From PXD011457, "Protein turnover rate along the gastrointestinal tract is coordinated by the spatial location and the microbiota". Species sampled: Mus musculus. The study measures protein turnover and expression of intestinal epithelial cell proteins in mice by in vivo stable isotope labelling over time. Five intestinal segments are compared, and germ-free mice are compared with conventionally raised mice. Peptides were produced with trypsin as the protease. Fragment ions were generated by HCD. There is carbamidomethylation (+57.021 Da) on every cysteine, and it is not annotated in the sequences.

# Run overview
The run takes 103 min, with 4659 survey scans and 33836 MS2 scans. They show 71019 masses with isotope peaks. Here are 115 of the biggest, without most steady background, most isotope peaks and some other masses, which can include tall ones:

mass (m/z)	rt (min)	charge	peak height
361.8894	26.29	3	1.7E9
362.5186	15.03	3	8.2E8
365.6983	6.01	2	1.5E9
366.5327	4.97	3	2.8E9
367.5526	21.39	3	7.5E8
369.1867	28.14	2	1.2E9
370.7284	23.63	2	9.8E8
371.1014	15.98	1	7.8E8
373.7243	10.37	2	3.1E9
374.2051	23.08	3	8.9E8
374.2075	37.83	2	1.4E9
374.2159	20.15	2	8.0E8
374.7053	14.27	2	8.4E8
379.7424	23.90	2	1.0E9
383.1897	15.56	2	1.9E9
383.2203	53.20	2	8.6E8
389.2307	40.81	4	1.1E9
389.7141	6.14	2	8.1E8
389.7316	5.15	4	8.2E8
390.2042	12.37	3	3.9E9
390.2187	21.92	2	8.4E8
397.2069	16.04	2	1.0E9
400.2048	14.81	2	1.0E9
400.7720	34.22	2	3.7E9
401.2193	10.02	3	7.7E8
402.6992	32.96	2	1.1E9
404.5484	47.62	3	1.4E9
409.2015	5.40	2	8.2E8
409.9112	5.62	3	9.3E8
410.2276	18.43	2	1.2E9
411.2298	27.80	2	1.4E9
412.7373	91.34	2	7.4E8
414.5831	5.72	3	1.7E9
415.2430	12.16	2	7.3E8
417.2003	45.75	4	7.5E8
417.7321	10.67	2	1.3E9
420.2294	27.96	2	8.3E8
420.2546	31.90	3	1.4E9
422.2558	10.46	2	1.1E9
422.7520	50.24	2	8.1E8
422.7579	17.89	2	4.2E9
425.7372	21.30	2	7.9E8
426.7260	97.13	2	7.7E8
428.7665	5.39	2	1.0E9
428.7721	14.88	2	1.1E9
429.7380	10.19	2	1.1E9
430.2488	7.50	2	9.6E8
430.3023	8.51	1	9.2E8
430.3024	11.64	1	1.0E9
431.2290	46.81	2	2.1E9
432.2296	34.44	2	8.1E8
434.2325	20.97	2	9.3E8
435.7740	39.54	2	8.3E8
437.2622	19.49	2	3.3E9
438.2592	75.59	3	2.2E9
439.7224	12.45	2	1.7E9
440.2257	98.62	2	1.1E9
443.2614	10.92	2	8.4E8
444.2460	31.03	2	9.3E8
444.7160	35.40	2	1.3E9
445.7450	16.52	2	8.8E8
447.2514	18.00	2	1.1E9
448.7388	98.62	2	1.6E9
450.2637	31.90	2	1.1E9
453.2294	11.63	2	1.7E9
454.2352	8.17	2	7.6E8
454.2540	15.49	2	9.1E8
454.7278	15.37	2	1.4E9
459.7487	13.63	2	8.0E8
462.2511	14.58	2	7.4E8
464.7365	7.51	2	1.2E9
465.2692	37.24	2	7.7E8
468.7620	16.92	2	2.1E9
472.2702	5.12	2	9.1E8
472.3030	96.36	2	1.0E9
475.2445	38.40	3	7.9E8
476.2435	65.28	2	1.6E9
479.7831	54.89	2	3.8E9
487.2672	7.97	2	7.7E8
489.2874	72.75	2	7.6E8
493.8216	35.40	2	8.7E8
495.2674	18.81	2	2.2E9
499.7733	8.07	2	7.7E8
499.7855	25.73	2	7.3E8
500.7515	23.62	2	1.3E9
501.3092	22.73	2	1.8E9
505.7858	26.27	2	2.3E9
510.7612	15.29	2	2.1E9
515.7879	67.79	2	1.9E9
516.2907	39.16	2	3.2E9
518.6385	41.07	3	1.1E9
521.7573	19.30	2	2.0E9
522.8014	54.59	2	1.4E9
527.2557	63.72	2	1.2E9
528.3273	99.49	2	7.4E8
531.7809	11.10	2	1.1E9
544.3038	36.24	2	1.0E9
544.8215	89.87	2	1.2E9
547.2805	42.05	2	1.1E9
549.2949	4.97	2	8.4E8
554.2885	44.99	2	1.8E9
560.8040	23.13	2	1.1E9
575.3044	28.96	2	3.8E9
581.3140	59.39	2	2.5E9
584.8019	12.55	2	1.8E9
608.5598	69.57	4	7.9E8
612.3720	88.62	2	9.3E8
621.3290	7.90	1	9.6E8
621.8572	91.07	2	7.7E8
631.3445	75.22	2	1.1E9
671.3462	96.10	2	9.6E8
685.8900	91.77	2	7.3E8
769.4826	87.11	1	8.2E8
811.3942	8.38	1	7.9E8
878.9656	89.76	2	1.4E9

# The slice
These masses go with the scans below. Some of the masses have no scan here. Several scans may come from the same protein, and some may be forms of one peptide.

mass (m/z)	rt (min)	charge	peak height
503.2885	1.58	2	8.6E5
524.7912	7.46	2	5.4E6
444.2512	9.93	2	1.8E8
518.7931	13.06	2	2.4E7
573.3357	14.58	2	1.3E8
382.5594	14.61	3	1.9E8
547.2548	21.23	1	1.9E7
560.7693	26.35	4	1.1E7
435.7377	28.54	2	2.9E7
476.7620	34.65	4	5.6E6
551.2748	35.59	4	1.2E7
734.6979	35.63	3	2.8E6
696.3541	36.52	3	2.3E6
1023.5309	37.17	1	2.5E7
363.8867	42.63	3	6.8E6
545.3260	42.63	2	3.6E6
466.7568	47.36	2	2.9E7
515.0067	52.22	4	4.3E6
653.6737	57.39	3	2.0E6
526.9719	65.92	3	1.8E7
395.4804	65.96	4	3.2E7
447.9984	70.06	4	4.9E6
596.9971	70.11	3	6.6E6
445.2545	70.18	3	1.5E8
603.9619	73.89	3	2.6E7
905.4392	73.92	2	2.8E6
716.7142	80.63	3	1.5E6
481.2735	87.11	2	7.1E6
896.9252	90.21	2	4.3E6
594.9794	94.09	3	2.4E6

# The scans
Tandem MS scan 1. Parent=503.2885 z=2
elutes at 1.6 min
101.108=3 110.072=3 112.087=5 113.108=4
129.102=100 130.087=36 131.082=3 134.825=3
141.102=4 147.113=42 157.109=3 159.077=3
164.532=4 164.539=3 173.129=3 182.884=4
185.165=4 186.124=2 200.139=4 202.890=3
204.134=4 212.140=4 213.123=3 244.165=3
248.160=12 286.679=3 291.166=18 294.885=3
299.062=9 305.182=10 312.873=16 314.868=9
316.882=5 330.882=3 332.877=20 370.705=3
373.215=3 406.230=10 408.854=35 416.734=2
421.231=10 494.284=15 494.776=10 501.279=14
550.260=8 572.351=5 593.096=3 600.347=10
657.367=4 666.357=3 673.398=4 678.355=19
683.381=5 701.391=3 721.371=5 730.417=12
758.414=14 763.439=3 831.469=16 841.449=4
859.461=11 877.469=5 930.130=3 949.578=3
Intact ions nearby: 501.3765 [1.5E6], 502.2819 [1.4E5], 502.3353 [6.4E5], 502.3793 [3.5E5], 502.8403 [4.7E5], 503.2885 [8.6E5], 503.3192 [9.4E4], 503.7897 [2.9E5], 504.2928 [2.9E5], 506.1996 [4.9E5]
Best candidate: RKSEVTGTK (confidence 0.99)
Protein: WD repeat-containing protein 43 (Wdr43, Q6ZQL4)
Fragment ions: 147.113 is y1, 248.160 is y2, 305.182 is y3, 406.230 is y4, 721.371 is y7, 501.279 is b4, 600.347 is b5, 701.391 is b6, 758.414 is b7, 859.461 is b8, 129.102 is y1-H2O, 130.087 is y1-NH3, 683.381 is b6-H2O, 370.705 is b7-H2O(2+), 841.449 is b8-H2O, 421.231 is b8-H2O(2+), 572.351 is a5, 673.398 is a6, 730.417 is a7, 831.469 is a8, 494.284 is p-H2O(2+), 494.776 is p-NH3(2+), 101.108 is immonium K, 112.087 is immonium R-NH3

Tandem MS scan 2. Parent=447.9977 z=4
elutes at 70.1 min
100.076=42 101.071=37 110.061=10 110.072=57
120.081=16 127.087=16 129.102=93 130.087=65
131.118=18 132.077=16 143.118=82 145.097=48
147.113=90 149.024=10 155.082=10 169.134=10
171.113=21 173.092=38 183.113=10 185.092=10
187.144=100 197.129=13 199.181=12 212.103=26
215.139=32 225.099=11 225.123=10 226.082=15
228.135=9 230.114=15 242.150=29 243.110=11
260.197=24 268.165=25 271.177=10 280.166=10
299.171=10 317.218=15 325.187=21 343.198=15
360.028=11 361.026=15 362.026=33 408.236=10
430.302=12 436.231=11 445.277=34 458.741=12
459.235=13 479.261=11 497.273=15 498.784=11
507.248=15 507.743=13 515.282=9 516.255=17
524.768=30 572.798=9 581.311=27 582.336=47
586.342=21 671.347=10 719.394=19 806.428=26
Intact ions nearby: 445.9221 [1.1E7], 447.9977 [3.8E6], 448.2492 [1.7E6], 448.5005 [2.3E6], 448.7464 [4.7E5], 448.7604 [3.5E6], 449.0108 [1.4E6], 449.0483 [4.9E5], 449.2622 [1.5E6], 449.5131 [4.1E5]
Best candidate: ATIQTLLNQSHHGAGIK (confidence 0.99)
Protein: Conserved oligomeric Golgi complex subunit 1 (Cog1, Q9Z160)
Fragment ions: 147.113 is y1, 260.197 is y2, 317.218 is y3, 445.277 is y5, 582.336 is y6, 719.394 is y7, 806.428 is y8, 524.768 is y10(2+), 581.311 is y11(2+), 173.092 is b2, 515.282 is b5, 129.102 is y1-H2O, 130.087 is y1-NH3, 458.741 is y9-H2O(2+), 459.235 is y9-NH3(2+), 516.255 is y10-NH3(2+), 572.798 is y11-NH3(2+), 155.082 is b2-H2O, 268.165 is b3-H2O, 497.273 is b5-H2O, 145.097 is a2, 143.118 is internal-GI-CO, 171.113 is internal-GI, 187.144 is internal-TI-CO, 197.129 is internal-TI-H2O, 212.103 is internal-QT-H2O, 215.139 is internal-TI, 225.099 is internal-SH, 228.135 is internal-LN, 230.114 is internal-QT, 242.150 is internal-IQ, 243.110 is internal-NQ, 299.171 is internal-GAGI, 325.187 is internal-TIQ-H2O, 343.198 is internal-TIQ, 101.071 is immonium Q, 110.072 is immonium H

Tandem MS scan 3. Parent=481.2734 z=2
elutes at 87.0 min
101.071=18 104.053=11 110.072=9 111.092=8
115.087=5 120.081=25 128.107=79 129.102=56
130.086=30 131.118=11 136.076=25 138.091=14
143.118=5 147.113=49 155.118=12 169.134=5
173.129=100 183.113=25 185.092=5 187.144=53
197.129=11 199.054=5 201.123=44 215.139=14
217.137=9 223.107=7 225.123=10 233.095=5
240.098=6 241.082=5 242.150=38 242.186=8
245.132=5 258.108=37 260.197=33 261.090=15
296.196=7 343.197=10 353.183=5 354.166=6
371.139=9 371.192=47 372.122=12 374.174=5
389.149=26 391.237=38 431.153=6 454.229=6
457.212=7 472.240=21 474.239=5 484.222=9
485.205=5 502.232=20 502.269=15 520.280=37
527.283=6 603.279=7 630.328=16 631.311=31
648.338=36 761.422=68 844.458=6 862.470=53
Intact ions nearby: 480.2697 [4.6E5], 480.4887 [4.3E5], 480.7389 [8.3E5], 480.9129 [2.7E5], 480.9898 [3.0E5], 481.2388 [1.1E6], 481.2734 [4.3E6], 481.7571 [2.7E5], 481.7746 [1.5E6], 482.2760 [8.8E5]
Best candidate: VTLQEMLK (confidence 0.99)
Protein: Conserved oligomeric Golgi complex subunit 1 (Cog1, Q9Z160)
Fragment ions: 147.113 is y1, 260.197 is y2, 391.237 is y3, 520.280 is y4, 648.338 is y5, 761.422 is y6, 862.470 is y7, 201.123 is b2, 129.102 is y1-H2O, 130.086 is y1-NH3, 242.186 is y2-H2O, 502.269 is y4-H2O, 630.328 is y5-H2O, 631.311 is y5-NH3, 844.458 is y7-H2O, 183.113 is b2-H2O, 296.196 is b3-H2O, 173.129 is a2, 187.144 is internal-TL-CO, 197.129 is internal-TL-H2O, 215.139 is internal-TL, 217.137 is internal-ML-CO, 233.095 is internal-EM-CO, 240.098 is internal-QE-H2O, 242.150 is internal-LQ, 245.132 is internal-ML, 258.108 is internal-QE, 261.090 is internal-EM, 343.197 is internal-TLQ, 353.183 is internal-LQE-H2O, 371.139 is internal-QEM-H2O, 371.192 is internal-LQE, 374.174 is internal-EML, 389.149 is internal-QEM, 472.240 is internal-TLQE, 502.232 is internal-LQEM, 101.071 is immonium Q, 104.053 is immonium M

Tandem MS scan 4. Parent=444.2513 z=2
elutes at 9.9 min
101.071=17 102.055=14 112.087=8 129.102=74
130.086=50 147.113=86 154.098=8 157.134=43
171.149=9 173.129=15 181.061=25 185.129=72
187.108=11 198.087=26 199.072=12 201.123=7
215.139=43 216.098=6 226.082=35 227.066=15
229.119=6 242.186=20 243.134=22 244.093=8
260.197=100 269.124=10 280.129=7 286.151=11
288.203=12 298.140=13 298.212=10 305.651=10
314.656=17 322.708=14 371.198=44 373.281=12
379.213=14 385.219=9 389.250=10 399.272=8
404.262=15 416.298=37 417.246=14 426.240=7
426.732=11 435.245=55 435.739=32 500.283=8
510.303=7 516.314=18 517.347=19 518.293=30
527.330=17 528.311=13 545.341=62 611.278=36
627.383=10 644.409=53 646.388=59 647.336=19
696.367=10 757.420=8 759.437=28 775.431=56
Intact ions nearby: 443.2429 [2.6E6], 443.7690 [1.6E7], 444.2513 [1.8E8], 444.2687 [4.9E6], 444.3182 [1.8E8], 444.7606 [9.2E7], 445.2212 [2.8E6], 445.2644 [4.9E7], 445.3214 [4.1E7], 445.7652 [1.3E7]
Best candidate: QDVERLK (confidence 0.98)
Protein: Dolichyl-diphosphooligosaccharide--protein glycosyltransferase subunit 2 (Rpn2, Q9DBG6)
Fragment ions: 147.113 is y1, 260.197 is y2, 416.298 is y3, 545.341 is y4, 644.409 is y5, 322.708 is y5(2+), 759.437 is y6, 244.093 is b2, 314.656 is b5(2+), 371.198 is b6(2+), 129.102 is y1-H2O, 130.086 is y1-NH3, 242.186 is y2-H2O, 399.272 is y3-NH3, 527.330 is y4-H2O, 528.311 is y4-NH3, 627.383 is y5-NH3, 226.082 is b2-H2O, 227.066 is b2-NH3, 611.278 is b5-NH3, 305.651 is b5-H2O(2+), 101.071 is a1, 216.098 is a2, 435.245 is p-H2O(2+), 435.739 is p-NH3(2+), 201.123 is internal-VE-CO, 229.119 is internal-VE, 286.151 is internal-ER, 385.219 is internal-VER, 102.055 is immonium E, 112.087 is immonium R-NH3

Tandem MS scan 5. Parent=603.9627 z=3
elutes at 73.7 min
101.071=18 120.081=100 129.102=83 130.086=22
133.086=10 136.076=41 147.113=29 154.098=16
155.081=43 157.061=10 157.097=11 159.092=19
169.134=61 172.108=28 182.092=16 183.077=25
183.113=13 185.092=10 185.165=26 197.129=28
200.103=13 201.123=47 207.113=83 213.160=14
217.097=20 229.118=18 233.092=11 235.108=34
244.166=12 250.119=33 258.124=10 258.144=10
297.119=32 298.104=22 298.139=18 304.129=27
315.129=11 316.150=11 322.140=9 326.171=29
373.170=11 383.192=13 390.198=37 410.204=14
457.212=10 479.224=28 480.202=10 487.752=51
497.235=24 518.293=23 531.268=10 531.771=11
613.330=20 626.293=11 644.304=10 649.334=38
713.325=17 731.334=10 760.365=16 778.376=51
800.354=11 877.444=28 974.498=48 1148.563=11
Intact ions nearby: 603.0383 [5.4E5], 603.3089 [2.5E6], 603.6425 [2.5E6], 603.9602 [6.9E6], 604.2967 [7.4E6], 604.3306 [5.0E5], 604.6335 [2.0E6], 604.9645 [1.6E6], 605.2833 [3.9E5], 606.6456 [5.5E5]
Best candidate: QADLSFSSPVEMKNEK (confidence 0.99)
Protein: Heterogeneous nuclear ribonucleoproteins C1/C2 (Hnrnpc, Q9Z204)
Fragment ions: 147.113 is y1, 390.198 is y3, 518.293 is y4, 649.334 is y5, 778.376 is y6, 877.444 is y7, 974.498 is y8, 487.752 is y8(2+), 531.268 is y9(2+), 1148.563 is y10, 200.103 is b2, 315.129 is b3, 129.102 is y1-H2O, 130.086 is y1-NH3, 258.144 is y2-H2O, 373.170 is y3-NH3, 760.365 is y6-H2O, 182.092 is b2-H2O, 183.077 is b2-NH3, 297.119 is b3-H2O, 298.104 is b3-NH3, 410.204 is b4-H2O, 497.235 is b5-H2O, 644.304 is b6-H2O, 731.334 is b7-H2O, 101.071 is a1, 172.108 is a2, 157.097 is internal-SP-CO, 169.134 is internal-PV-CO, 183.113 is internal-LS-H2O, 185.092 is internal-SP, 197.129 is internal-PV, 201.123 is internal-LS, 207.113 is internal-SF-CO, 217.097 is internal-SF-H2O, 229.118 is internal-DL, 235.108 is internal-SF, 298.139 is internal-DLS-H2O, 304.129 is internal-SFS-H2O, 316.150 is internal-DLS, 322.140 is internal-SFS, 326.171 is internal-PVE, 457.212 is internal-PVEM, 120.081 is immonium F, 531.771 is y9(2+) isotope

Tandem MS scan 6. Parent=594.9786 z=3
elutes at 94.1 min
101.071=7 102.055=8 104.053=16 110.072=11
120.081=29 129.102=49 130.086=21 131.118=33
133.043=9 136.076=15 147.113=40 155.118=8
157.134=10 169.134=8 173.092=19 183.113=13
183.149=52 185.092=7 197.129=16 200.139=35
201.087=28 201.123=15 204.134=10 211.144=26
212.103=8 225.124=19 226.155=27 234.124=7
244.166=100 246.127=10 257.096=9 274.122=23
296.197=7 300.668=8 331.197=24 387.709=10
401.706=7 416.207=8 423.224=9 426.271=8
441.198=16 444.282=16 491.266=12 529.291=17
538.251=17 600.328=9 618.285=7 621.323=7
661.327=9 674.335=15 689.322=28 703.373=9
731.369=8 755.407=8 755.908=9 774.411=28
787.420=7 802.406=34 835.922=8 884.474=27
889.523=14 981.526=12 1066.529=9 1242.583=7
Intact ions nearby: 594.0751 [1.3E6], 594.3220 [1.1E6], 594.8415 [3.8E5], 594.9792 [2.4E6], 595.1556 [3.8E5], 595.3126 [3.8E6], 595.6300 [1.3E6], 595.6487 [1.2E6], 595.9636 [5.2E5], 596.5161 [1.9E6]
Best candidate: ICIGRMAPPIDDLSPK (confidence 0.99)
Protein: PHD finger protein 3 (Phf3, B2RQG2)
Fragment ions: 147.113 is y1, 244.166 is y2, 331.197 is y3, 444.282 is y4, 674.335 is y6, 787.420 is y7, 884.474 is y8, 981.526 is y9, 491.266 is y9(2+), 755.407 is y14(2+), 274.122 is b2, 600.328 is b5, 300.668 is b5(2+), 731.369 is b6, 802.406 is b7, 401.706 is b7(2+), 129.102 is y1-H2O, 130.086 is y1-NH3, 226.155 is y2-H2O, 426.271 is y4-H2O, 661.327 is b12-H2O(2+), 246.127 is a2, 703.373 is a6, 774.411 is a7, 416.207 is internal-GRMA, 423.224 is internal-PPID, 441.198 is internal-PIDD, 538.251 is internal-PPIDD, 104.053 is immonium M, 133.043 is immonium C(cam), 755.908 is y14(2+) isotope

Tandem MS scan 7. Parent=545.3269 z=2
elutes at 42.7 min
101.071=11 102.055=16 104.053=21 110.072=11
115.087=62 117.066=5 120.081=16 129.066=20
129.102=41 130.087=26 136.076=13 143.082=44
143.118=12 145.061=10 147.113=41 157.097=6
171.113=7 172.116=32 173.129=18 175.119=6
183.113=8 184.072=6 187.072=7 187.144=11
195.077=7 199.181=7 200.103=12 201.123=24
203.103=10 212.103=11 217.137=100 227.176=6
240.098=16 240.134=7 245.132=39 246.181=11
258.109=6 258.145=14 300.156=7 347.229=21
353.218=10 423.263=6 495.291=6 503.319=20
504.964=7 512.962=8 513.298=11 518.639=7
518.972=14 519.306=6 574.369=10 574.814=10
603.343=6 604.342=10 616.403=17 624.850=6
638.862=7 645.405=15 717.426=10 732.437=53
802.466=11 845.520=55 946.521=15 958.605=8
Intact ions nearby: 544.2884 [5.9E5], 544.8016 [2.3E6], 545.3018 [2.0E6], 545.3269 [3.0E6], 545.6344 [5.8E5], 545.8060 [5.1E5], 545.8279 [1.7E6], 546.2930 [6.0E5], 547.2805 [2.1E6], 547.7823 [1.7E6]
Best candidate: MLLSAGRTIK (confidence 0.99)
Protein: WD repeat-containing protein 43 (Wdr43, Q6ZQL4)
Fragment ions: 147.113 is y1, 574.369 is y5, 645.405 is y6, 732.437 is y7, 845.520 is y8, 423.263 is y8(2+), 958.605 is y9, 245.132 is b2, 129.102 is y1-H2O, 130.087 is y1-NH3, 217.137 is a2, 104.053 is immonium M
Looks chimeric with: AAGSGELGVTVK (2+, m/z 544.80): 143.082 is b2, 200.103 is b3, 246.181 is y2, 347.229 is y3, 503.319 is y5, 616.403 is y6, 802.466 is y8, 946.521 is y10

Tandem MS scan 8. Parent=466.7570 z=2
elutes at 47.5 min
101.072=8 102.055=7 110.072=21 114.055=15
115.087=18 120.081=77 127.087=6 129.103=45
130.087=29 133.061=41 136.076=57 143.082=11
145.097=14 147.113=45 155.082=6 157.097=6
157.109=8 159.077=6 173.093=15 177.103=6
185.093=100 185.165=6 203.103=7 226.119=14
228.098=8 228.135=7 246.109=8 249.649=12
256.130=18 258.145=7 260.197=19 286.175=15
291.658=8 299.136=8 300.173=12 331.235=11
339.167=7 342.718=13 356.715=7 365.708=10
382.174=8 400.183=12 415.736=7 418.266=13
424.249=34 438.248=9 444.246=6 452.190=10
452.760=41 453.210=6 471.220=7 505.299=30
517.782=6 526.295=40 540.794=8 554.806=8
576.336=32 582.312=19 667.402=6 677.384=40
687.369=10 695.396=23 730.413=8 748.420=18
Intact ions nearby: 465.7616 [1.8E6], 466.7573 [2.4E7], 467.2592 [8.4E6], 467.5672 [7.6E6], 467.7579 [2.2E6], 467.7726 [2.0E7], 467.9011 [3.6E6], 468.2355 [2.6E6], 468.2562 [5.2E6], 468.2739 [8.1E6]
Best candidate: (+42.01)-AAATASSALK (confidence 0.99)
Protein: Conserved oligomeric Golgi complex subunit 1 (Cog1, Q9Z160)
Fragment ions: 147.113 is y1, 260.197 is y2, 331.235 is y3, 418.266 is y4, 505.299 is y5, 576.336 is y6, 677.384 is y7, 748.420 is y8, 114.055 is b1, 185.093 is b2, 256.130 is b3, 129.103 is y1-H2O, 130.087 is y1-NH3, 730.413 is y8-H2O, 365.708 is y8-H2O(2+), 339.167 is b4-H2O, 157.097 is a2, 228.135 is a3, 228.098 is internal-ASS-H2O, 246.109 is internal-ASS

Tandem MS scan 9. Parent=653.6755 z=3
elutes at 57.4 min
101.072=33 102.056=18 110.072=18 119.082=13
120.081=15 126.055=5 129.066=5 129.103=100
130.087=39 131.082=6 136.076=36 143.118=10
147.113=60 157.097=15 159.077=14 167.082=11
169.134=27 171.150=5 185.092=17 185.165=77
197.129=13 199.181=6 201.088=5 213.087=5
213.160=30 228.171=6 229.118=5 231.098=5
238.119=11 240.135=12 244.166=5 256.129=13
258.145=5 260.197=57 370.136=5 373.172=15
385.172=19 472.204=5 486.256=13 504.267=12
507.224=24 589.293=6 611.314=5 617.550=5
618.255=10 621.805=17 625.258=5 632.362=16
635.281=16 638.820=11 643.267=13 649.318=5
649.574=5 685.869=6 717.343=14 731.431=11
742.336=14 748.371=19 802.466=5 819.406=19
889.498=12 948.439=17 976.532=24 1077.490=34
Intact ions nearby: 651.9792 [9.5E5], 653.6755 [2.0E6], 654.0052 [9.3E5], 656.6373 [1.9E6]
Best candidate: VPSAESGGGLQSSAVKEDLK (confidence 0.99)
Protein: MICOS complex subunit Mic25 (Chchd6, Q91VN4)
Fragment ions: 147.113 is y1, 260.197 is y2, 504.267 is y4, 632.362 is y5, 731.431 is y6, 802.466 is y7, 889.498 is y8, 976.532 is y9, 197.129 is b2, 742.336 is b9, 129.103 is y1-H2O, 130.087 is y1-NH3, 486.256 is y4-H2O, 685.869 is y14-H2O(2+), 169.134 is a2, 238.119 is internal-PSA-H2O, 240.135 is internal-SAV-H2O, 256.129 is internal-PSA, 258.145 is internal-SAV, 373.172 is internal-KED, 385.172 is internal-PSAE, 472.204 is internal-PSAES, 101.072 is immonium Q, 102.056 is immonium E

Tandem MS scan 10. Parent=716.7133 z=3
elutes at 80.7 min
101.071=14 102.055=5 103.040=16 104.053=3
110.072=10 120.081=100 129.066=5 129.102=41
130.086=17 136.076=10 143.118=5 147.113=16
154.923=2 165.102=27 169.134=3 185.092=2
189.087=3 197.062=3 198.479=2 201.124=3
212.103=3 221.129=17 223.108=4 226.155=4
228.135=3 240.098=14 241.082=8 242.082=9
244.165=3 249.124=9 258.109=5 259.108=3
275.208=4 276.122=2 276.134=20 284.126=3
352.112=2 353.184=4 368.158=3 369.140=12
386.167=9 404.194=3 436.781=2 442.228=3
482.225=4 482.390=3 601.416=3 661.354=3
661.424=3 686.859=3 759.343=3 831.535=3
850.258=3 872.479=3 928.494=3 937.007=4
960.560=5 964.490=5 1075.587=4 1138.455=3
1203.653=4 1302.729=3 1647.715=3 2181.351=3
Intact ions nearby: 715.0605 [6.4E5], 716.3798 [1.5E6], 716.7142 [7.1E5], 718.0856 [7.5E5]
Best candidate: FQQEQLAVQDEMVRVAKK with an M+1 precursor (confidence 0.98)
Protein: MICOS complex subunit Mic25 (Chchd6, Q91VN4)
Fragment ions: 147.113 is y1, 275.208 is y2, 601.416 is y5, 831.535 is y7, 960.560 is y8, 1075.587 is y9, 1203.653 is y10, 1302.729 is y11, 872.479 is y15(2+), 276.134 is b2, 404.194 is b3, 129.102 is y1-H2O, 130.086 is y1-NH3, 259.108 is b2-NH3, 368.158 is internal-QQE-H2O, 386.167 is internal-QQE, 442.228 is internal-EQLA, 101.071 is immonium Q, 102.055 is immonium E, 104.053 is immonium M, 120.081 is immonium F

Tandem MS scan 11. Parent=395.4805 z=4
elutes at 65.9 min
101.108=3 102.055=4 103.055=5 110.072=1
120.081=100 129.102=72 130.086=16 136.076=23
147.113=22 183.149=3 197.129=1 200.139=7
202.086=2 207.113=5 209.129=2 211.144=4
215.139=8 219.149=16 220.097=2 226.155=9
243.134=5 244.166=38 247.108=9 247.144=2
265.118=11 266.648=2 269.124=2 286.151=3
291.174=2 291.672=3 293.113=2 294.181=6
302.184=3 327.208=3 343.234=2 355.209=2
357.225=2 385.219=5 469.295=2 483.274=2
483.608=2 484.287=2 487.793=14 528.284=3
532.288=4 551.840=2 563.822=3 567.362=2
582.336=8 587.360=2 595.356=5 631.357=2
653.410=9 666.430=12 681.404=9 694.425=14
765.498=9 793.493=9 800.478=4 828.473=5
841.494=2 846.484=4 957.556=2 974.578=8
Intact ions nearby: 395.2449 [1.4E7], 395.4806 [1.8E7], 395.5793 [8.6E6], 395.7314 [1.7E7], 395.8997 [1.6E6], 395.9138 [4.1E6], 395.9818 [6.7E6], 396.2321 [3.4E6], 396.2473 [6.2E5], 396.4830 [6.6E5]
Best candidate: IEYAKPTRLNVFK (confidence 0.99)
Protein: Heterogeneous nuclear ribonucleoprotein L (Hnrnpl, Q8R081)
Fragment ions: 147.113 is y1, 294.181 is y2, 197.129 is y3(2+), 974.578 is y8, 487.793 is y8(2+), 551.840 is y9(2+), 587.360 is y10(2+), 243.134 is b2, 129.102 is y1-H2O, 130.086 is y1-NH3, 957.556 is y8-NH3, 215.139 is a2, 355.209 is internal-PTR, 582.336 is internal-PTRLN, 681.404 is internal-PTRLNV, 101.108 is immonium K, 102.055 is immonium E, 120.081 is immonium F, 136.076 is immonium Y
Looks chimeric with: FVERVPLVPK (3+, m/z 395.24): 244.166 is y2, 247.144 is b2, 343.234 is y3, 532.288 is b4, 631.357 is b5, 841.494 is b7

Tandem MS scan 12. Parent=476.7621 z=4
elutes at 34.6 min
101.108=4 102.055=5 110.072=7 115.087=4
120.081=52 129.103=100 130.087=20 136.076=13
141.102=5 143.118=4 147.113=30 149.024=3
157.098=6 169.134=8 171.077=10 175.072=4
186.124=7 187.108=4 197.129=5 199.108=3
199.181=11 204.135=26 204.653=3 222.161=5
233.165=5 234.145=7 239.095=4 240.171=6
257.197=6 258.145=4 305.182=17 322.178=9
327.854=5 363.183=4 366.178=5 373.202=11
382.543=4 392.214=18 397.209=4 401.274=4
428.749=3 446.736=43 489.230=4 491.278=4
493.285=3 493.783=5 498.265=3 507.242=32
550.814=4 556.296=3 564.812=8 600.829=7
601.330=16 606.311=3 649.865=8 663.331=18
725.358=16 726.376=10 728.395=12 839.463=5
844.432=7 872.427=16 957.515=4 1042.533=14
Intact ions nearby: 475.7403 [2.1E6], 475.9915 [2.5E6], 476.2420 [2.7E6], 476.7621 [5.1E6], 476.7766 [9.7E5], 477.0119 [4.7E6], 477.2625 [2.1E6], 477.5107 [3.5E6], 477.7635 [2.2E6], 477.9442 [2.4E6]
Best candidate: KKPVEQRDFIGVDSTGK (confidence 0.99)
Protein: Translation initiation factor eIF2B subunit gamma (Eif2b3, B1AUN2)
Fragment ions: 147.113 is y1, 204.135 is y2, 305.182 is y3, 392.214 is y4, 507.242 is y5, 606.311 is y6, 663.331 is y7, 257.197 is b2, 129.103 is b2(2+), 491.278 is b8(2+), 327.854 is b8(3+), 564.812 is b9(2+), 649.865 is b11(2+), 130.087 is y1-NH3, 186.124 is y2-H2O, 187.108 is y2-NH3, 489.230 is y5-H2O, 240.171 is b2-NH3, 556.296 is b9-NH3(2+), 101.108 is a1, 157.098 is internal-GV, 169.134 is internal-PV-CO, 197.129 is internal-PV, 725.358 is internal-PVEQRD, 102.055 is immonium E, 120.081 is immonium F

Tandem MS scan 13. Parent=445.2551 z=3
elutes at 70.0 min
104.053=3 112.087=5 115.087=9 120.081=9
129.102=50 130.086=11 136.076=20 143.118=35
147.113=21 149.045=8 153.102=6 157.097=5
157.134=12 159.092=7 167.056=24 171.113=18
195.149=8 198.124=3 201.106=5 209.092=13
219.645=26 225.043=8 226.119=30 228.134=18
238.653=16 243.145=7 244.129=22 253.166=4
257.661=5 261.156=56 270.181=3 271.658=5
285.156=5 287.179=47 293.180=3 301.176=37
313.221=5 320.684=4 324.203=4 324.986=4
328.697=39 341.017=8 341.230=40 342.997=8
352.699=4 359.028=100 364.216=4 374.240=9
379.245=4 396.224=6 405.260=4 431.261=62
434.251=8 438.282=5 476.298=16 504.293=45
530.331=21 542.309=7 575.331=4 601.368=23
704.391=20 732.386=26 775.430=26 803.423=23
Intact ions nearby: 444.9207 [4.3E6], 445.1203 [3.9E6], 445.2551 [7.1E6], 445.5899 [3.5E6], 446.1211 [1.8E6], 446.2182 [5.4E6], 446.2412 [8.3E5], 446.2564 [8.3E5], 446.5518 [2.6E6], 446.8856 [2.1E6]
Best candidate: unknown

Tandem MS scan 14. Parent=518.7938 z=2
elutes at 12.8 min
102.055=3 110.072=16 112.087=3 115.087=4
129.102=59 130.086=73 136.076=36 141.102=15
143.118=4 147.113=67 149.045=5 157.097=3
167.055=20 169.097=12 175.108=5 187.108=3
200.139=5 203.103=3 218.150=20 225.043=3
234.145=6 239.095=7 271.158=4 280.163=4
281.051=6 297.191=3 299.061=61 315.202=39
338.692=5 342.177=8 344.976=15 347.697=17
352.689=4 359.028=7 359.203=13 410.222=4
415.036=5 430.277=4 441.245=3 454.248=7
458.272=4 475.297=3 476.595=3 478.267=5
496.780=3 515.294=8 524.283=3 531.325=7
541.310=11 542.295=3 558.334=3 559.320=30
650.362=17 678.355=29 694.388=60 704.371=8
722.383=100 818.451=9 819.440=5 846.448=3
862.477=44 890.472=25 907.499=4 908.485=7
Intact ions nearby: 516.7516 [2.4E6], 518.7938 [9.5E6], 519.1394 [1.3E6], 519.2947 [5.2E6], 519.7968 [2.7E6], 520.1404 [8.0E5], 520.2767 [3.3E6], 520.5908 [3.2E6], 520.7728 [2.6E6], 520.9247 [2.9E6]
Best candidate: TTRVTYPAK (confidence 0.99)
Protein: Dolichyl-diphosphooligosaccharide--protein glycosyltransferase subunit 2 (Rpn2, Q9DBG6)
Fragment ions: 147.113 is y1, 218.150 is y2, 315.202 is y3, 478.267 is y4, 203.103 is b2, 359.203 is b3, 458.272 is b4, 559.320 is b5, 280.163 is b5(2+), 722.383 is b6, 819.440 is b7, 410.222 is b7(2+), 890.472 is b8, 129.102 is y1-H2O, 130.086 is y1-NH3, 200.139 is y2-H2O, 297.191 is y3-H2O, 342.177 is b3-NH3, 441.245 is b4-NH3, 541.310 is b5-H2O, 542.295 is b5-NH3, 271.158 is b5-H2O(2+), 704.371 is b6-H2O, 352.689 is b6-H2O(2+), 175.108 is a2, 430.277 is a4, 531.325 is a5, 694.388 is a6, 862.477 is a8, 141.102 is internal-PA-CO, 169.097 is internal-PA, 112.087 is immonium R-NH3, 136.076 is immonium Y

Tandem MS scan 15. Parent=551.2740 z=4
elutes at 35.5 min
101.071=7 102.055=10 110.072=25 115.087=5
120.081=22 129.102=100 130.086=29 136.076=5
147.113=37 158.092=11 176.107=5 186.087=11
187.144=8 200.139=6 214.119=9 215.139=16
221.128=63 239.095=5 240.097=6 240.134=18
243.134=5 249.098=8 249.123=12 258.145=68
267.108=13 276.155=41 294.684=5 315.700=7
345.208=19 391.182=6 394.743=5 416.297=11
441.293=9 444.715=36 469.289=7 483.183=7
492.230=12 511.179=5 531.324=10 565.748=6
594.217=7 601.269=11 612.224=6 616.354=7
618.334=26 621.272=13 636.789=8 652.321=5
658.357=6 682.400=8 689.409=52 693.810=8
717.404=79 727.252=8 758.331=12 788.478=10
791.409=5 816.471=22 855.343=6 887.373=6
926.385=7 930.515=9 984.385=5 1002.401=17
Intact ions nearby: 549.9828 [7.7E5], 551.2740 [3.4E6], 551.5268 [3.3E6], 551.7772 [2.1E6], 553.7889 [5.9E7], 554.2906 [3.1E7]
Best candidate: TFVRGGVVNAAKDEHETDEK (confidence 0.99)
Protein: U2 snRNP-associated SURP motif-containing protein (U2surp, Q6NV83)
Fragment ions: 147.113 is y1, 276.155 is y2, 391.182 is y3, 492.230 is y4, 621.272 is y5, 758.331 is y6, 887.373 is y7, 1002.401 is y8, 565.748 is y9(2+), 601.269 is y10(2+), 636.789 is y11(2+), 693.810 is y12(2+), 249.123 is b2, 618.334 is b6, 717.404 is b7, 816.471 is b8, 930.515 is b9, 658.357 is b13(2+), 791.409 is b15(2+), 129.102 is y1-H2O, 130.086 is y1-NH3, 258.145 is y2-H2O, 984.385 is y8-H2O, 221.128 is a2, 689.409 is a7, 788.478 is a8, 158.092 is internal-NA-CO, 186.087 is internal-NA, 200.139 is internal-AK, 214.119 is internal-VN, 249.098 is internal-EH-H2O, 267.108 is internal-EH, 483.183 is internal-HETD, 511.179 is internal-DEHE, 102.055 is immonium E, 110.072 is immonium H, 120.081 is immonium F

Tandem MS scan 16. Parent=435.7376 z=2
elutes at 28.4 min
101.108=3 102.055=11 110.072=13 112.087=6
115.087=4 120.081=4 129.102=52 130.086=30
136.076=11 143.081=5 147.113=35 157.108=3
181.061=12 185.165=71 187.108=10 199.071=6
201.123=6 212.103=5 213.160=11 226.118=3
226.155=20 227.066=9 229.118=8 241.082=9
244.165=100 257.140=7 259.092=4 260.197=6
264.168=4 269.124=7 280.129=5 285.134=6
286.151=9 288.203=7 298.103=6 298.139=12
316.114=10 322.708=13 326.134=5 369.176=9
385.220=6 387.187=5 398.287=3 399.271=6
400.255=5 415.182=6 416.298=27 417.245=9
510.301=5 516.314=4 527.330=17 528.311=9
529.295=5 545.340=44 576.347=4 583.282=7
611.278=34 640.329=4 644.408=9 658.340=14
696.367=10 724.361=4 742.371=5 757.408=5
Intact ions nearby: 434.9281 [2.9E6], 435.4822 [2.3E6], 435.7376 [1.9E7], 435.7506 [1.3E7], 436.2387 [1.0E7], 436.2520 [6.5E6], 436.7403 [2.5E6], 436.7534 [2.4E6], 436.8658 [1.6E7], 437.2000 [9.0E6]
Relative to scan 4, the neutral mass is about 17.03 Da lighter. The peaks in common include that scan's y1, y2, y3, y4, y5 and y5(2+). Shifted by that mass: scan 4's b2 to 227.066.
Best candidate: (-17.03)-QDVERLK (confidence 0.99)
Protein: Dolichyl-diphosphooligosaccharide--protein glycosyltransferase subunit 2 (Rpn2, Q9DBG6)
Fragment ions: 147.113 is y1, 260.197 is y2, 416.298 is y3, 545.340 is y4, 644.408 is y5, 322.708 is y5(2+), 227.066 is b2, 326.134 is b3, 611.278 is b5, 724.361 is b6, 129.102 is y1-H2O, 130.086 is y1-NH3, 398.287 is y3-H2O, 399.271 is y3-NH3, 527.330 is y4-H2O, 528.311 is y4-NH3, 264.168 is y4-H2O(2+), 199.071 is a2, 298.139 is a3, 583.282 is a5, 696.367 is a6, 385.220 is internal-VER, 101.108 is immonium K, 102.055 is immonium E, 112.087 is immonium R-NH3
Looks chimeric with: LVEEGVPK (2+, m/z 435.75): 213.160 is b2, 244.165 is y2, 400.255 is y4, 529.295 is y5, 658.340 is y6, 757.408 is y7

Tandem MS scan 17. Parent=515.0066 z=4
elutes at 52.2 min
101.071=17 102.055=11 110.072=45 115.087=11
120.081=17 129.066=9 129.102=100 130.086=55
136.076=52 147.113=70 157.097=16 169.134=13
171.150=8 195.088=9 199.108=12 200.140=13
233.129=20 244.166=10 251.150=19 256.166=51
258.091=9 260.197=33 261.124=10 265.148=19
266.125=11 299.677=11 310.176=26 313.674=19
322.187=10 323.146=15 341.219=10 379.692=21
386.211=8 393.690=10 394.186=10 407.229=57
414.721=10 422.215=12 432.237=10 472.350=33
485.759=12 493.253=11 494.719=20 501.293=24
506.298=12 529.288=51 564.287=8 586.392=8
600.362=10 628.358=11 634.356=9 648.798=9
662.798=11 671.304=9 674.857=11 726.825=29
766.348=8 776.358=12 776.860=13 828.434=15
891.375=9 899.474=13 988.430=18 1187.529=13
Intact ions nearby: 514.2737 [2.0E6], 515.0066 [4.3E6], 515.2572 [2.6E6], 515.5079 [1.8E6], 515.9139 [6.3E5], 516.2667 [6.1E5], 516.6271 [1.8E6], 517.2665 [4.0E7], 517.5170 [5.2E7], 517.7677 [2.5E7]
Best candidate: VPFRGAPCSDAAGHQVPYK (confidence 0.99)
Protein: Di-N-acetylchitobiase (Ctbs, Q8R242)
Fragment ions: 147.113 is y1, 310.176 is y2, 407.229 is y3, 506.298 is y4, 634.356 is y5, 386.211 is y6(2+), 828.434 is y7, 414.721 is y7(2+), 899.474 is y8, 485.759 is y9(2+), 628.358 is b6, 776.358 is b15(2+), 129.102 is y1-H2O, 130.086 is y1-NH3, 169.134 is a2, 600.362 is a6, 266.125 is internal-AGH, 323.146 is internal-GHQ, 394.186 is internal-AGHQ, 422.215 is internal-GHQV, 432.237 is internal-FRGA, 529.288 is internal-PFRGA, 101.071 is immonium Q, 110.072 is immonium H, 120.081 is immonium F, 136.076 is immonium Y, 776.860 is b15(2+) isotope

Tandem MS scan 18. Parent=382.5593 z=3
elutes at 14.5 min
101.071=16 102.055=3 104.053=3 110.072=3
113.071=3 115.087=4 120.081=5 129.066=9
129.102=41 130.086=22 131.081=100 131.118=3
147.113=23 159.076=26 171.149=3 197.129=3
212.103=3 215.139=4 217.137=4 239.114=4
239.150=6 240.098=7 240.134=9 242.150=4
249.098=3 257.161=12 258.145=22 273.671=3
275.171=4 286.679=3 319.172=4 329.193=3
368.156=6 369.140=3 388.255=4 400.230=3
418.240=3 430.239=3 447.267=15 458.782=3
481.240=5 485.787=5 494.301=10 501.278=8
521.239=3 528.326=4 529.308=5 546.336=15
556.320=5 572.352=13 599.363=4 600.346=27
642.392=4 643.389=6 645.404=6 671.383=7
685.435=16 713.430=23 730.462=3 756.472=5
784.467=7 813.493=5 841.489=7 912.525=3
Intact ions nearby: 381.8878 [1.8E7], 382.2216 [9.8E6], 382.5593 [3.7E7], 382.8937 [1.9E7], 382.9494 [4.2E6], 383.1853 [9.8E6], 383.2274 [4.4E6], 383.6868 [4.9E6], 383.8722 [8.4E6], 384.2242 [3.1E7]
Best candidate: SAATRATVLQK (confidence 0.99)
Protein: Dolichyl-diphosphooligosaccharide--protein glycosyltransferase subunit 2 (Rpn2, Q9DBG6)
Fragment ions: 147.113 is y1, 275.171 is y2, 388.255 is y3, 458.782 is y8(2+), 494.301 is y9(2+), 159.076 is b2, 129.102 is y1-H2O, 130.086 is y1-NH3, 257.161 is y2-H2O, 258.145 is y2-NH3, 485.787 is y9-NH3(2+), 212.103 is b3-H2O, 131.081 is a2, 329.193 is internal-ATR, 400.230 is internal-AATR, 430.239 is internal-TRAT, 101.071 is immonium Q

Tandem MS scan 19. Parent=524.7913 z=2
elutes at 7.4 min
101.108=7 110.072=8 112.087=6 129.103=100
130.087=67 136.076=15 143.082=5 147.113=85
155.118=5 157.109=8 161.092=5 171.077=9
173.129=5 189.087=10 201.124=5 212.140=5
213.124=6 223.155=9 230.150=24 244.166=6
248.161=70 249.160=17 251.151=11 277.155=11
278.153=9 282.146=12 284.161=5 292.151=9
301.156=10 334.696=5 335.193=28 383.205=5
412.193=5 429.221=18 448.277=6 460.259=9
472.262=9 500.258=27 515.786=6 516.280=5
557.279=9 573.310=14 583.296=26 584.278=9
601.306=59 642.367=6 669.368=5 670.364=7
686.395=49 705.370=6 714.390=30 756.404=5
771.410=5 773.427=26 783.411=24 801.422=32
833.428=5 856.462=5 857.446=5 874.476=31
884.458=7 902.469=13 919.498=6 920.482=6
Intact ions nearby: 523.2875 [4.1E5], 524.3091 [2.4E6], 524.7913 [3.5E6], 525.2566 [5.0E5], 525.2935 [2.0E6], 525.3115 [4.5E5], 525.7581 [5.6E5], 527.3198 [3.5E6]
Best candidate: RSNAATLSTK (confidence 0.99)
Protein: PHD finger protein 3 (Phf3, B2RQG2)
Fragment ions: 147.113 is y1, 248.161 is y2, 335.193 is y3, 448.277 is y4, 429.221 is b4, 500.258 is b5, 601.306 is b6, 301.156 is b6(2+), 714.390 is b7, 801.422 is b8, 902.469 is b9, 129.103 is y1-H2O, 130.087 is y1-NH3, 230.150 is y2-H2O, 412.193 is b4-NH3, 583.296 is b6-H2O, 584.278 is b6-NH3, 292.151 is b6-H2O(2+), 783.411 is b8-H2O, 884.458 is b9-H2O, 472.262 is a5, 573.310 is a6, 686.395 is a7, 773.427 is a8, 874.476 is a9, 515.786 is p-H2O(2+), 516.280 is p-NH3(2+), 143.082 is internal-AA, 161.092 is internal-ST-CO, 171.077 is internal-ST-H2O, 173.129 is internal-LS-CO, 189.087 is internal-ST, 201.124 is internal-LS, 101.108 is immonium K, 112.087 is immonium R-NH3

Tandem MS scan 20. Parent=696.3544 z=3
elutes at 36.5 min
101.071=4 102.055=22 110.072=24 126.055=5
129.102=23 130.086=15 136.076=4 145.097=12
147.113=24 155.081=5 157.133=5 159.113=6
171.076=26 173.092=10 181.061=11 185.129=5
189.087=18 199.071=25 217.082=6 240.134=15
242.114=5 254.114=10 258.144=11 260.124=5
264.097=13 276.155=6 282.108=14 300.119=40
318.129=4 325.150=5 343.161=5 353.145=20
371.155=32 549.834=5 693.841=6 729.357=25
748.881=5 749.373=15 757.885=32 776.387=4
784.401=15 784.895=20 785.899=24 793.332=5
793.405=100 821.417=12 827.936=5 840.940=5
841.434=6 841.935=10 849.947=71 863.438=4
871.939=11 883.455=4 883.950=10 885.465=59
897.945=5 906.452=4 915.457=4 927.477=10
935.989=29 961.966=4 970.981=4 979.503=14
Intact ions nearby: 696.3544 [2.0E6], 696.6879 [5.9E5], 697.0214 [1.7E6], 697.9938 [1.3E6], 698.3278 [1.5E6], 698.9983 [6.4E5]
Best candidate: ESTALASTGERVARSGTHEK (confidence 0.90)
Protein: PHD finger protein 3 (Phf3, B2RQG2)
Fragment ions: 147.113 is y1, 276.155 is y2, 757.885 is y14(2+), 793.405 is y15(2+), 849.947 is y16(2+), 935.989 is y18(2+), 979.503 is y19(2+), 217.082 is b2, 318.129 is b3, 906.452 is b18(2+), 970.981 is b19(2+), 129.102 is y1-H2O, 130.086 is y1-NH3, 258.144 is y2-H2O, 748.881 is y14-H2O(2+), 749.373 is y14-NH3(2+), 784.401 is y15-H2O(2+), 784.895 is y15-NH3(2+), 840.940 is y16-H2O(2+), 841.434 is y16-NH3(2+), 927.477 is y18-NH3(2+), 199.071 is b2-H2O, 300.119 is b3-H2O, 371.155 is b4-H2O, 897.945 is b18-NH3(2+), 961.966 is b19-H2O(2+), 102.055 is a1, 189.087 is a2, 145.097 is internal-TA-CO, 155.081 is internal-TA-H2O, 157.133 is internal-AL-CO, 173.092 is internal-TA, 185.129 is internal-AL, 242.114 is internal-STA-H2O, 260.124 is internal-STA, 110.072 is immonium H, 841.935 is y16-NH3(2+) isotope

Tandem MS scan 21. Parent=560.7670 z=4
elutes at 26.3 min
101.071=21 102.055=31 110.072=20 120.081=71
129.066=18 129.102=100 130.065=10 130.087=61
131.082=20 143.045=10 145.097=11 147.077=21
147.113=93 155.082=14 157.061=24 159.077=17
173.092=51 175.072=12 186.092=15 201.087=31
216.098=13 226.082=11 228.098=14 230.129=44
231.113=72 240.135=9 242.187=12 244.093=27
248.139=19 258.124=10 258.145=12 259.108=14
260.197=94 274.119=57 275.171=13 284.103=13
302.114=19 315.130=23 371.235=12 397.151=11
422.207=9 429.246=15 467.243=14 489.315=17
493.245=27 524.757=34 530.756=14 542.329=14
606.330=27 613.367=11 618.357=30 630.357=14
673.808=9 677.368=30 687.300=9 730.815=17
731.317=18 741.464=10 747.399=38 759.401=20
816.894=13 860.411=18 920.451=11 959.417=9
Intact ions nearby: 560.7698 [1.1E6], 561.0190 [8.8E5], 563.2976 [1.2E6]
Best candidate: QFSSASSQQRQEDKEEDLK (confidence 0.60)
Protein: Translation initiation factor eIF2B subunit gamma (Eif2b3, B1AUN2), if the peptide is right
Fragment ions: 147.113 is y1, 260.197 is y2, 816.894 is y13(2+), 860.411 is y14(2+), 129.102 is y1-H2O, 130.087 is y1-NH3, 242.187 is y2-H2O, 258.124 is b2-H2O, 259.108 is b2-NH3, 673.808 is b12-H2O(2+), 731.317 is b13-H2O(2+), 101.071 is a1, 248.139 is a2, 102.055 is immonium E, 120.081 is immonium F

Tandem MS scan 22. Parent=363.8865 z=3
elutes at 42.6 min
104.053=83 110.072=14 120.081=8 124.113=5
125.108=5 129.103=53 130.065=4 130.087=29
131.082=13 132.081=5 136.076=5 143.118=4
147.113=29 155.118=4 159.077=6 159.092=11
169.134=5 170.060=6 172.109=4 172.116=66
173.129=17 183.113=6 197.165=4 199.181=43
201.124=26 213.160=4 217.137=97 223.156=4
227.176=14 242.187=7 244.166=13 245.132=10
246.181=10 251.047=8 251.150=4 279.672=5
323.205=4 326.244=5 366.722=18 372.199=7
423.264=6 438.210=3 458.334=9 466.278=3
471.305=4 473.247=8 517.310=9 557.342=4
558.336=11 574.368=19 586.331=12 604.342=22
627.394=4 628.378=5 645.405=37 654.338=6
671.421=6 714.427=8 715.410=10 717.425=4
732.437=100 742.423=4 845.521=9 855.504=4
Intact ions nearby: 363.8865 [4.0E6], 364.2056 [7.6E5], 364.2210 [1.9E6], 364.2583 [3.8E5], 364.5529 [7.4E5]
The same neutral mass as scan 7, at another charge and at about the same time. Recurring here: that scan's b2, y1, y5, y6, y7, y8 and y8(2+).
Best candidate: MLLSAGRTIK (confidence 0.99)
Protein: WD repeat-containing protein 43 (Wdr43, Q6ZQL4)
Fragment ions: 147.113 is y1, 574.368 is y5, 645.405 is y6, 323.205 is y6(2+), 732.437 is y7, 366.722 is y7(2+), 845.521 is y8, 423.264 is y8(2+), 245.132 is b2, 129.103 is y1-H2O, 130.087 is y1-NH3, 242.187 is y2-H2O, 557.342 is y5-NH3, 627.394 is y6-H2O, 628.378 is y6-NH3, 714.427 is y7-H2O, 715.410 is y7-NH3, 217.137 is a2, 131.082 is internal-SA-CO, 159.077 is internal-SA, 173.129 is internal-LS-CO, 183.113 is internal-LS-H2O, 199.181 is internal-LL-CO, 201.124 is internal-LS, 227.176 is internal-LL, 372.199 is internal-SAGR, 104.053 is immonium M

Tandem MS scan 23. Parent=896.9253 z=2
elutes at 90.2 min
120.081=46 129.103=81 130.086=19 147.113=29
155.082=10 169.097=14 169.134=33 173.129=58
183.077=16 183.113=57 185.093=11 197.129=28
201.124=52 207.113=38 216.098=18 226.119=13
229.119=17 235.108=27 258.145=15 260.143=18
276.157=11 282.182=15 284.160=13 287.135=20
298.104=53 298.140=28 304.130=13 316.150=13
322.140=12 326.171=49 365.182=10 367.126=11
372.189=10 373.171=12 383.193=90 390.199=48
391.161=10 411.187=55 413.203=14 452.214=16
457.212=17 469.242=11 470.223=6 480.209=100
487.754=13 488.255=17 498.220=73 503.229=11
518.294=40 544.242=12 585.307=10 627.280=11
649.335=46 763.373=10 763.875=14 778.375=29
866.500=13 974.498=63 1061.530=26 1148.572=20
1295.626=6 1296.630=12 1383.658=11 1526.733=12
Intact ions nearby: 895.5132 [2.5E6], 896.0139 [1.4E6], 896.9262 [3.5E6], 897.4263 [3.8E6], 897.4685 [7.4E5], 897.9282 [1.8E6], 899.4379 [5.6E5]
Compared with scan 5, this peptide measures about 17.03 Da lighter. Shared peaks include that scan's y1, y3, y4, y5, y6, y8, y8(2+) and y10. Shifted by that mass: that scan's b2 to 183.077, b3 to 298.104.
Best candidate: (-17.03)-QADLSFSSPVEMKNEK (confidence 0.99)
Protein: Heterogeneous nuclear ribonucleoproteins C1/C2 (Hnrnpc, Q9Z204)
Fragment ions: 147.113 is y1, 276.157 is y2, 390.199 is y3, 518.294 is y4, 649.335 is y5, 778.375 is y6, 974.498 is y8, 487.754 is y8(2+), 1061.530 is y9, 1148.572 is y10, 1295.626 is y11, 183.077 is b2, 298.104 is b3, 411.187 is b4, 498.220 is b5, 129.103 is y1-H2O, 130.086 is y1-NH3, 258.145 is y2-H2O, 372.189 is y3-H2O, 373.171 is y3-NH3, 480.209 is b5-H2O, 627.280 is b6-H2O, 155.082 is a2, 383.193 is a4, 470.223 is a5, 169.134 is internal-PV-CO, 173.129 is internal-LS-CO, 183.113 is internal-LS-H2O, 185.093 is internal-SP, 197.129 is internal-PV, 201.124 is internal-LS, 207.113 is internal-SF-CO, 229.119 is internal-DL, 235.108 is internal-SF, 260.143 is internal-MK, 284.160 is internal-SPV, 298.140 is internal-DLS-H2O, 304.130 is internal-SFS-H2O, 316.150 is internal-DLS, 322.140 is internal-SFS, 326.171 is internal-PVE, 413.203 is internal-SPVE, 457.212 is internal-PVEM, 488.255 is internal-VEMK, 503.229 is internal-EMKN, 585.307 is internal-PVEMK, 120.081 is immonium F

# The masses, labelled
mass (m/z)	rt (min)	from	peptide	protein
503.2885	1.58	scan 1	RKSEVTGTK	Wdr43
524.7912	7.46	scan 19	RSNAATLSTK	Phf3
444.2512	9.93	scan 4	QDVERLK	Rpn2
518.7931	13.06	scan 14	TTRVTYPAK	Rpn2
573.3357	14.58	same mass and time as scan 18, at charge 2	SAATRATVLQK	Rpn2
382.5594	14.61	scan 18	SAATRATVLQK	Rpn2
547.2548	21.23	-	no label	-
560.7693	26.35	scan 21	QFSSASSQQRQEDKEEDLK (uncertain)	Eif2b3, if the peptide is right
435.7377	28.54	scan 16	(-17.03)-QDVERLK	Rpn2
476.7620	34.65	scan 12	KKPVEQRDFIGVDSTGK	Eif2b3
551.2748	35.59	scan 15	TFVRGGVVNAAKDEHETDEK	U2surp
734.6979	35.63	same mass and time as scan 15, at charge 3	TFVRGGVVNAAKDEHETDEK	U2surp
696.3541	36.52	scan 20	ESTALASTGERVARSGTHEK	Phf3
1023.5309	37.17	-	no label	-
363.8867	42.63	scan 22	MLLSAGRTIK	Wdr43
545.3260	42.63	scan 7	MLLSAGRTIK	Wdr43
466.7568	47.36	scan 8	(+42.01)-AAATASSALK	Cog1
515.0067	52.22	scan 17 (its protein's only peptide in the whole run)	VPFRGAPCSDAAGHQVPYK	Ctbs (rests on one peptide)
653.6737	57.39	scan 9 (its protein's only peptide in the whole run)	VPSAESGGGLQSSAVKEDLK	Chchd6 (rests on one peptide)
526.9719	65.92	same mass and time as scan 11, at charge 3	IEYAKPTRLNVFK	Hnrnpl
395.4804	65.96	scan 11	IEYAKPTRLNVFK	Hnrnpl
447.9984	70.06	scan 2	ATIQTLLNQSHHGAGIK	Cog1
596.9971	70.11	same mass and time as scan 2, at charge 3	ATIQTLLNQSHHGAGIK	Cog1
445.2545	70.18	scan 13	no label	-
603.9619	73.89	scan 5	QADLSFSSPVEMKNEK	Hnrnpc
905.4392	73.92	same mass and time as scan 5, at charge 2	QADLSFSSPVEMKNEK	Hnrnpc
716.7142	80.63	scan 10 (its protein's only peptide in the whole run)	FQQEQLAVQDEMVRVAKK with an M+1 precursor	Chchd6 (rests on one peptide)
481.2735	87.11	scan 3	VTLQEMLK	Cog1
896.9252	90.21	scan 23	(-17.03)-QADLSFSSPVEMKNEK	Hnrnpc
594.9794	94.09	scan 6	ICIGRMAPPIDDLSPK	Phf3

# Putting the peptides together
- Scans 1, 7 and 22: 2 peptides of WD repeat-containing protein 43 (Wdr43, Q6ZQL4). These scans cover residues 83-91 and 182-191 of its 677 residues.
- Scans 2, 3 and 8: 3 peptides of Conserved oligomeric Golgi complex subunit 1 (Cog1, Q9Z160). These scans cover residues 2-11, 235-251 and 765-772 of its 980 residues.
- Scans 4, 14, 16 and 18: 3 peptides of Dolichyl-diphosphooligosaccharide--protein glycosyltransferase subunit 2 (Rpn2, Q9DBG6). These scans cover residues 32-38, 312-322 and 393-401 of its 631 residues.
- Scans 6, 19 and 20: 3 peptides of PHD finger protein 3 (Phf3, B2RQG2). These scans cover residues 149-158, 858-877 and 1099-1114 of its 2025 residues.
- Scans 9 and 10: 2 peptides of MICOS complex subunit Mic25 (Chchd6, Q91VN4). These scans cover residues 107-126 and 128-145 of its 273 residues.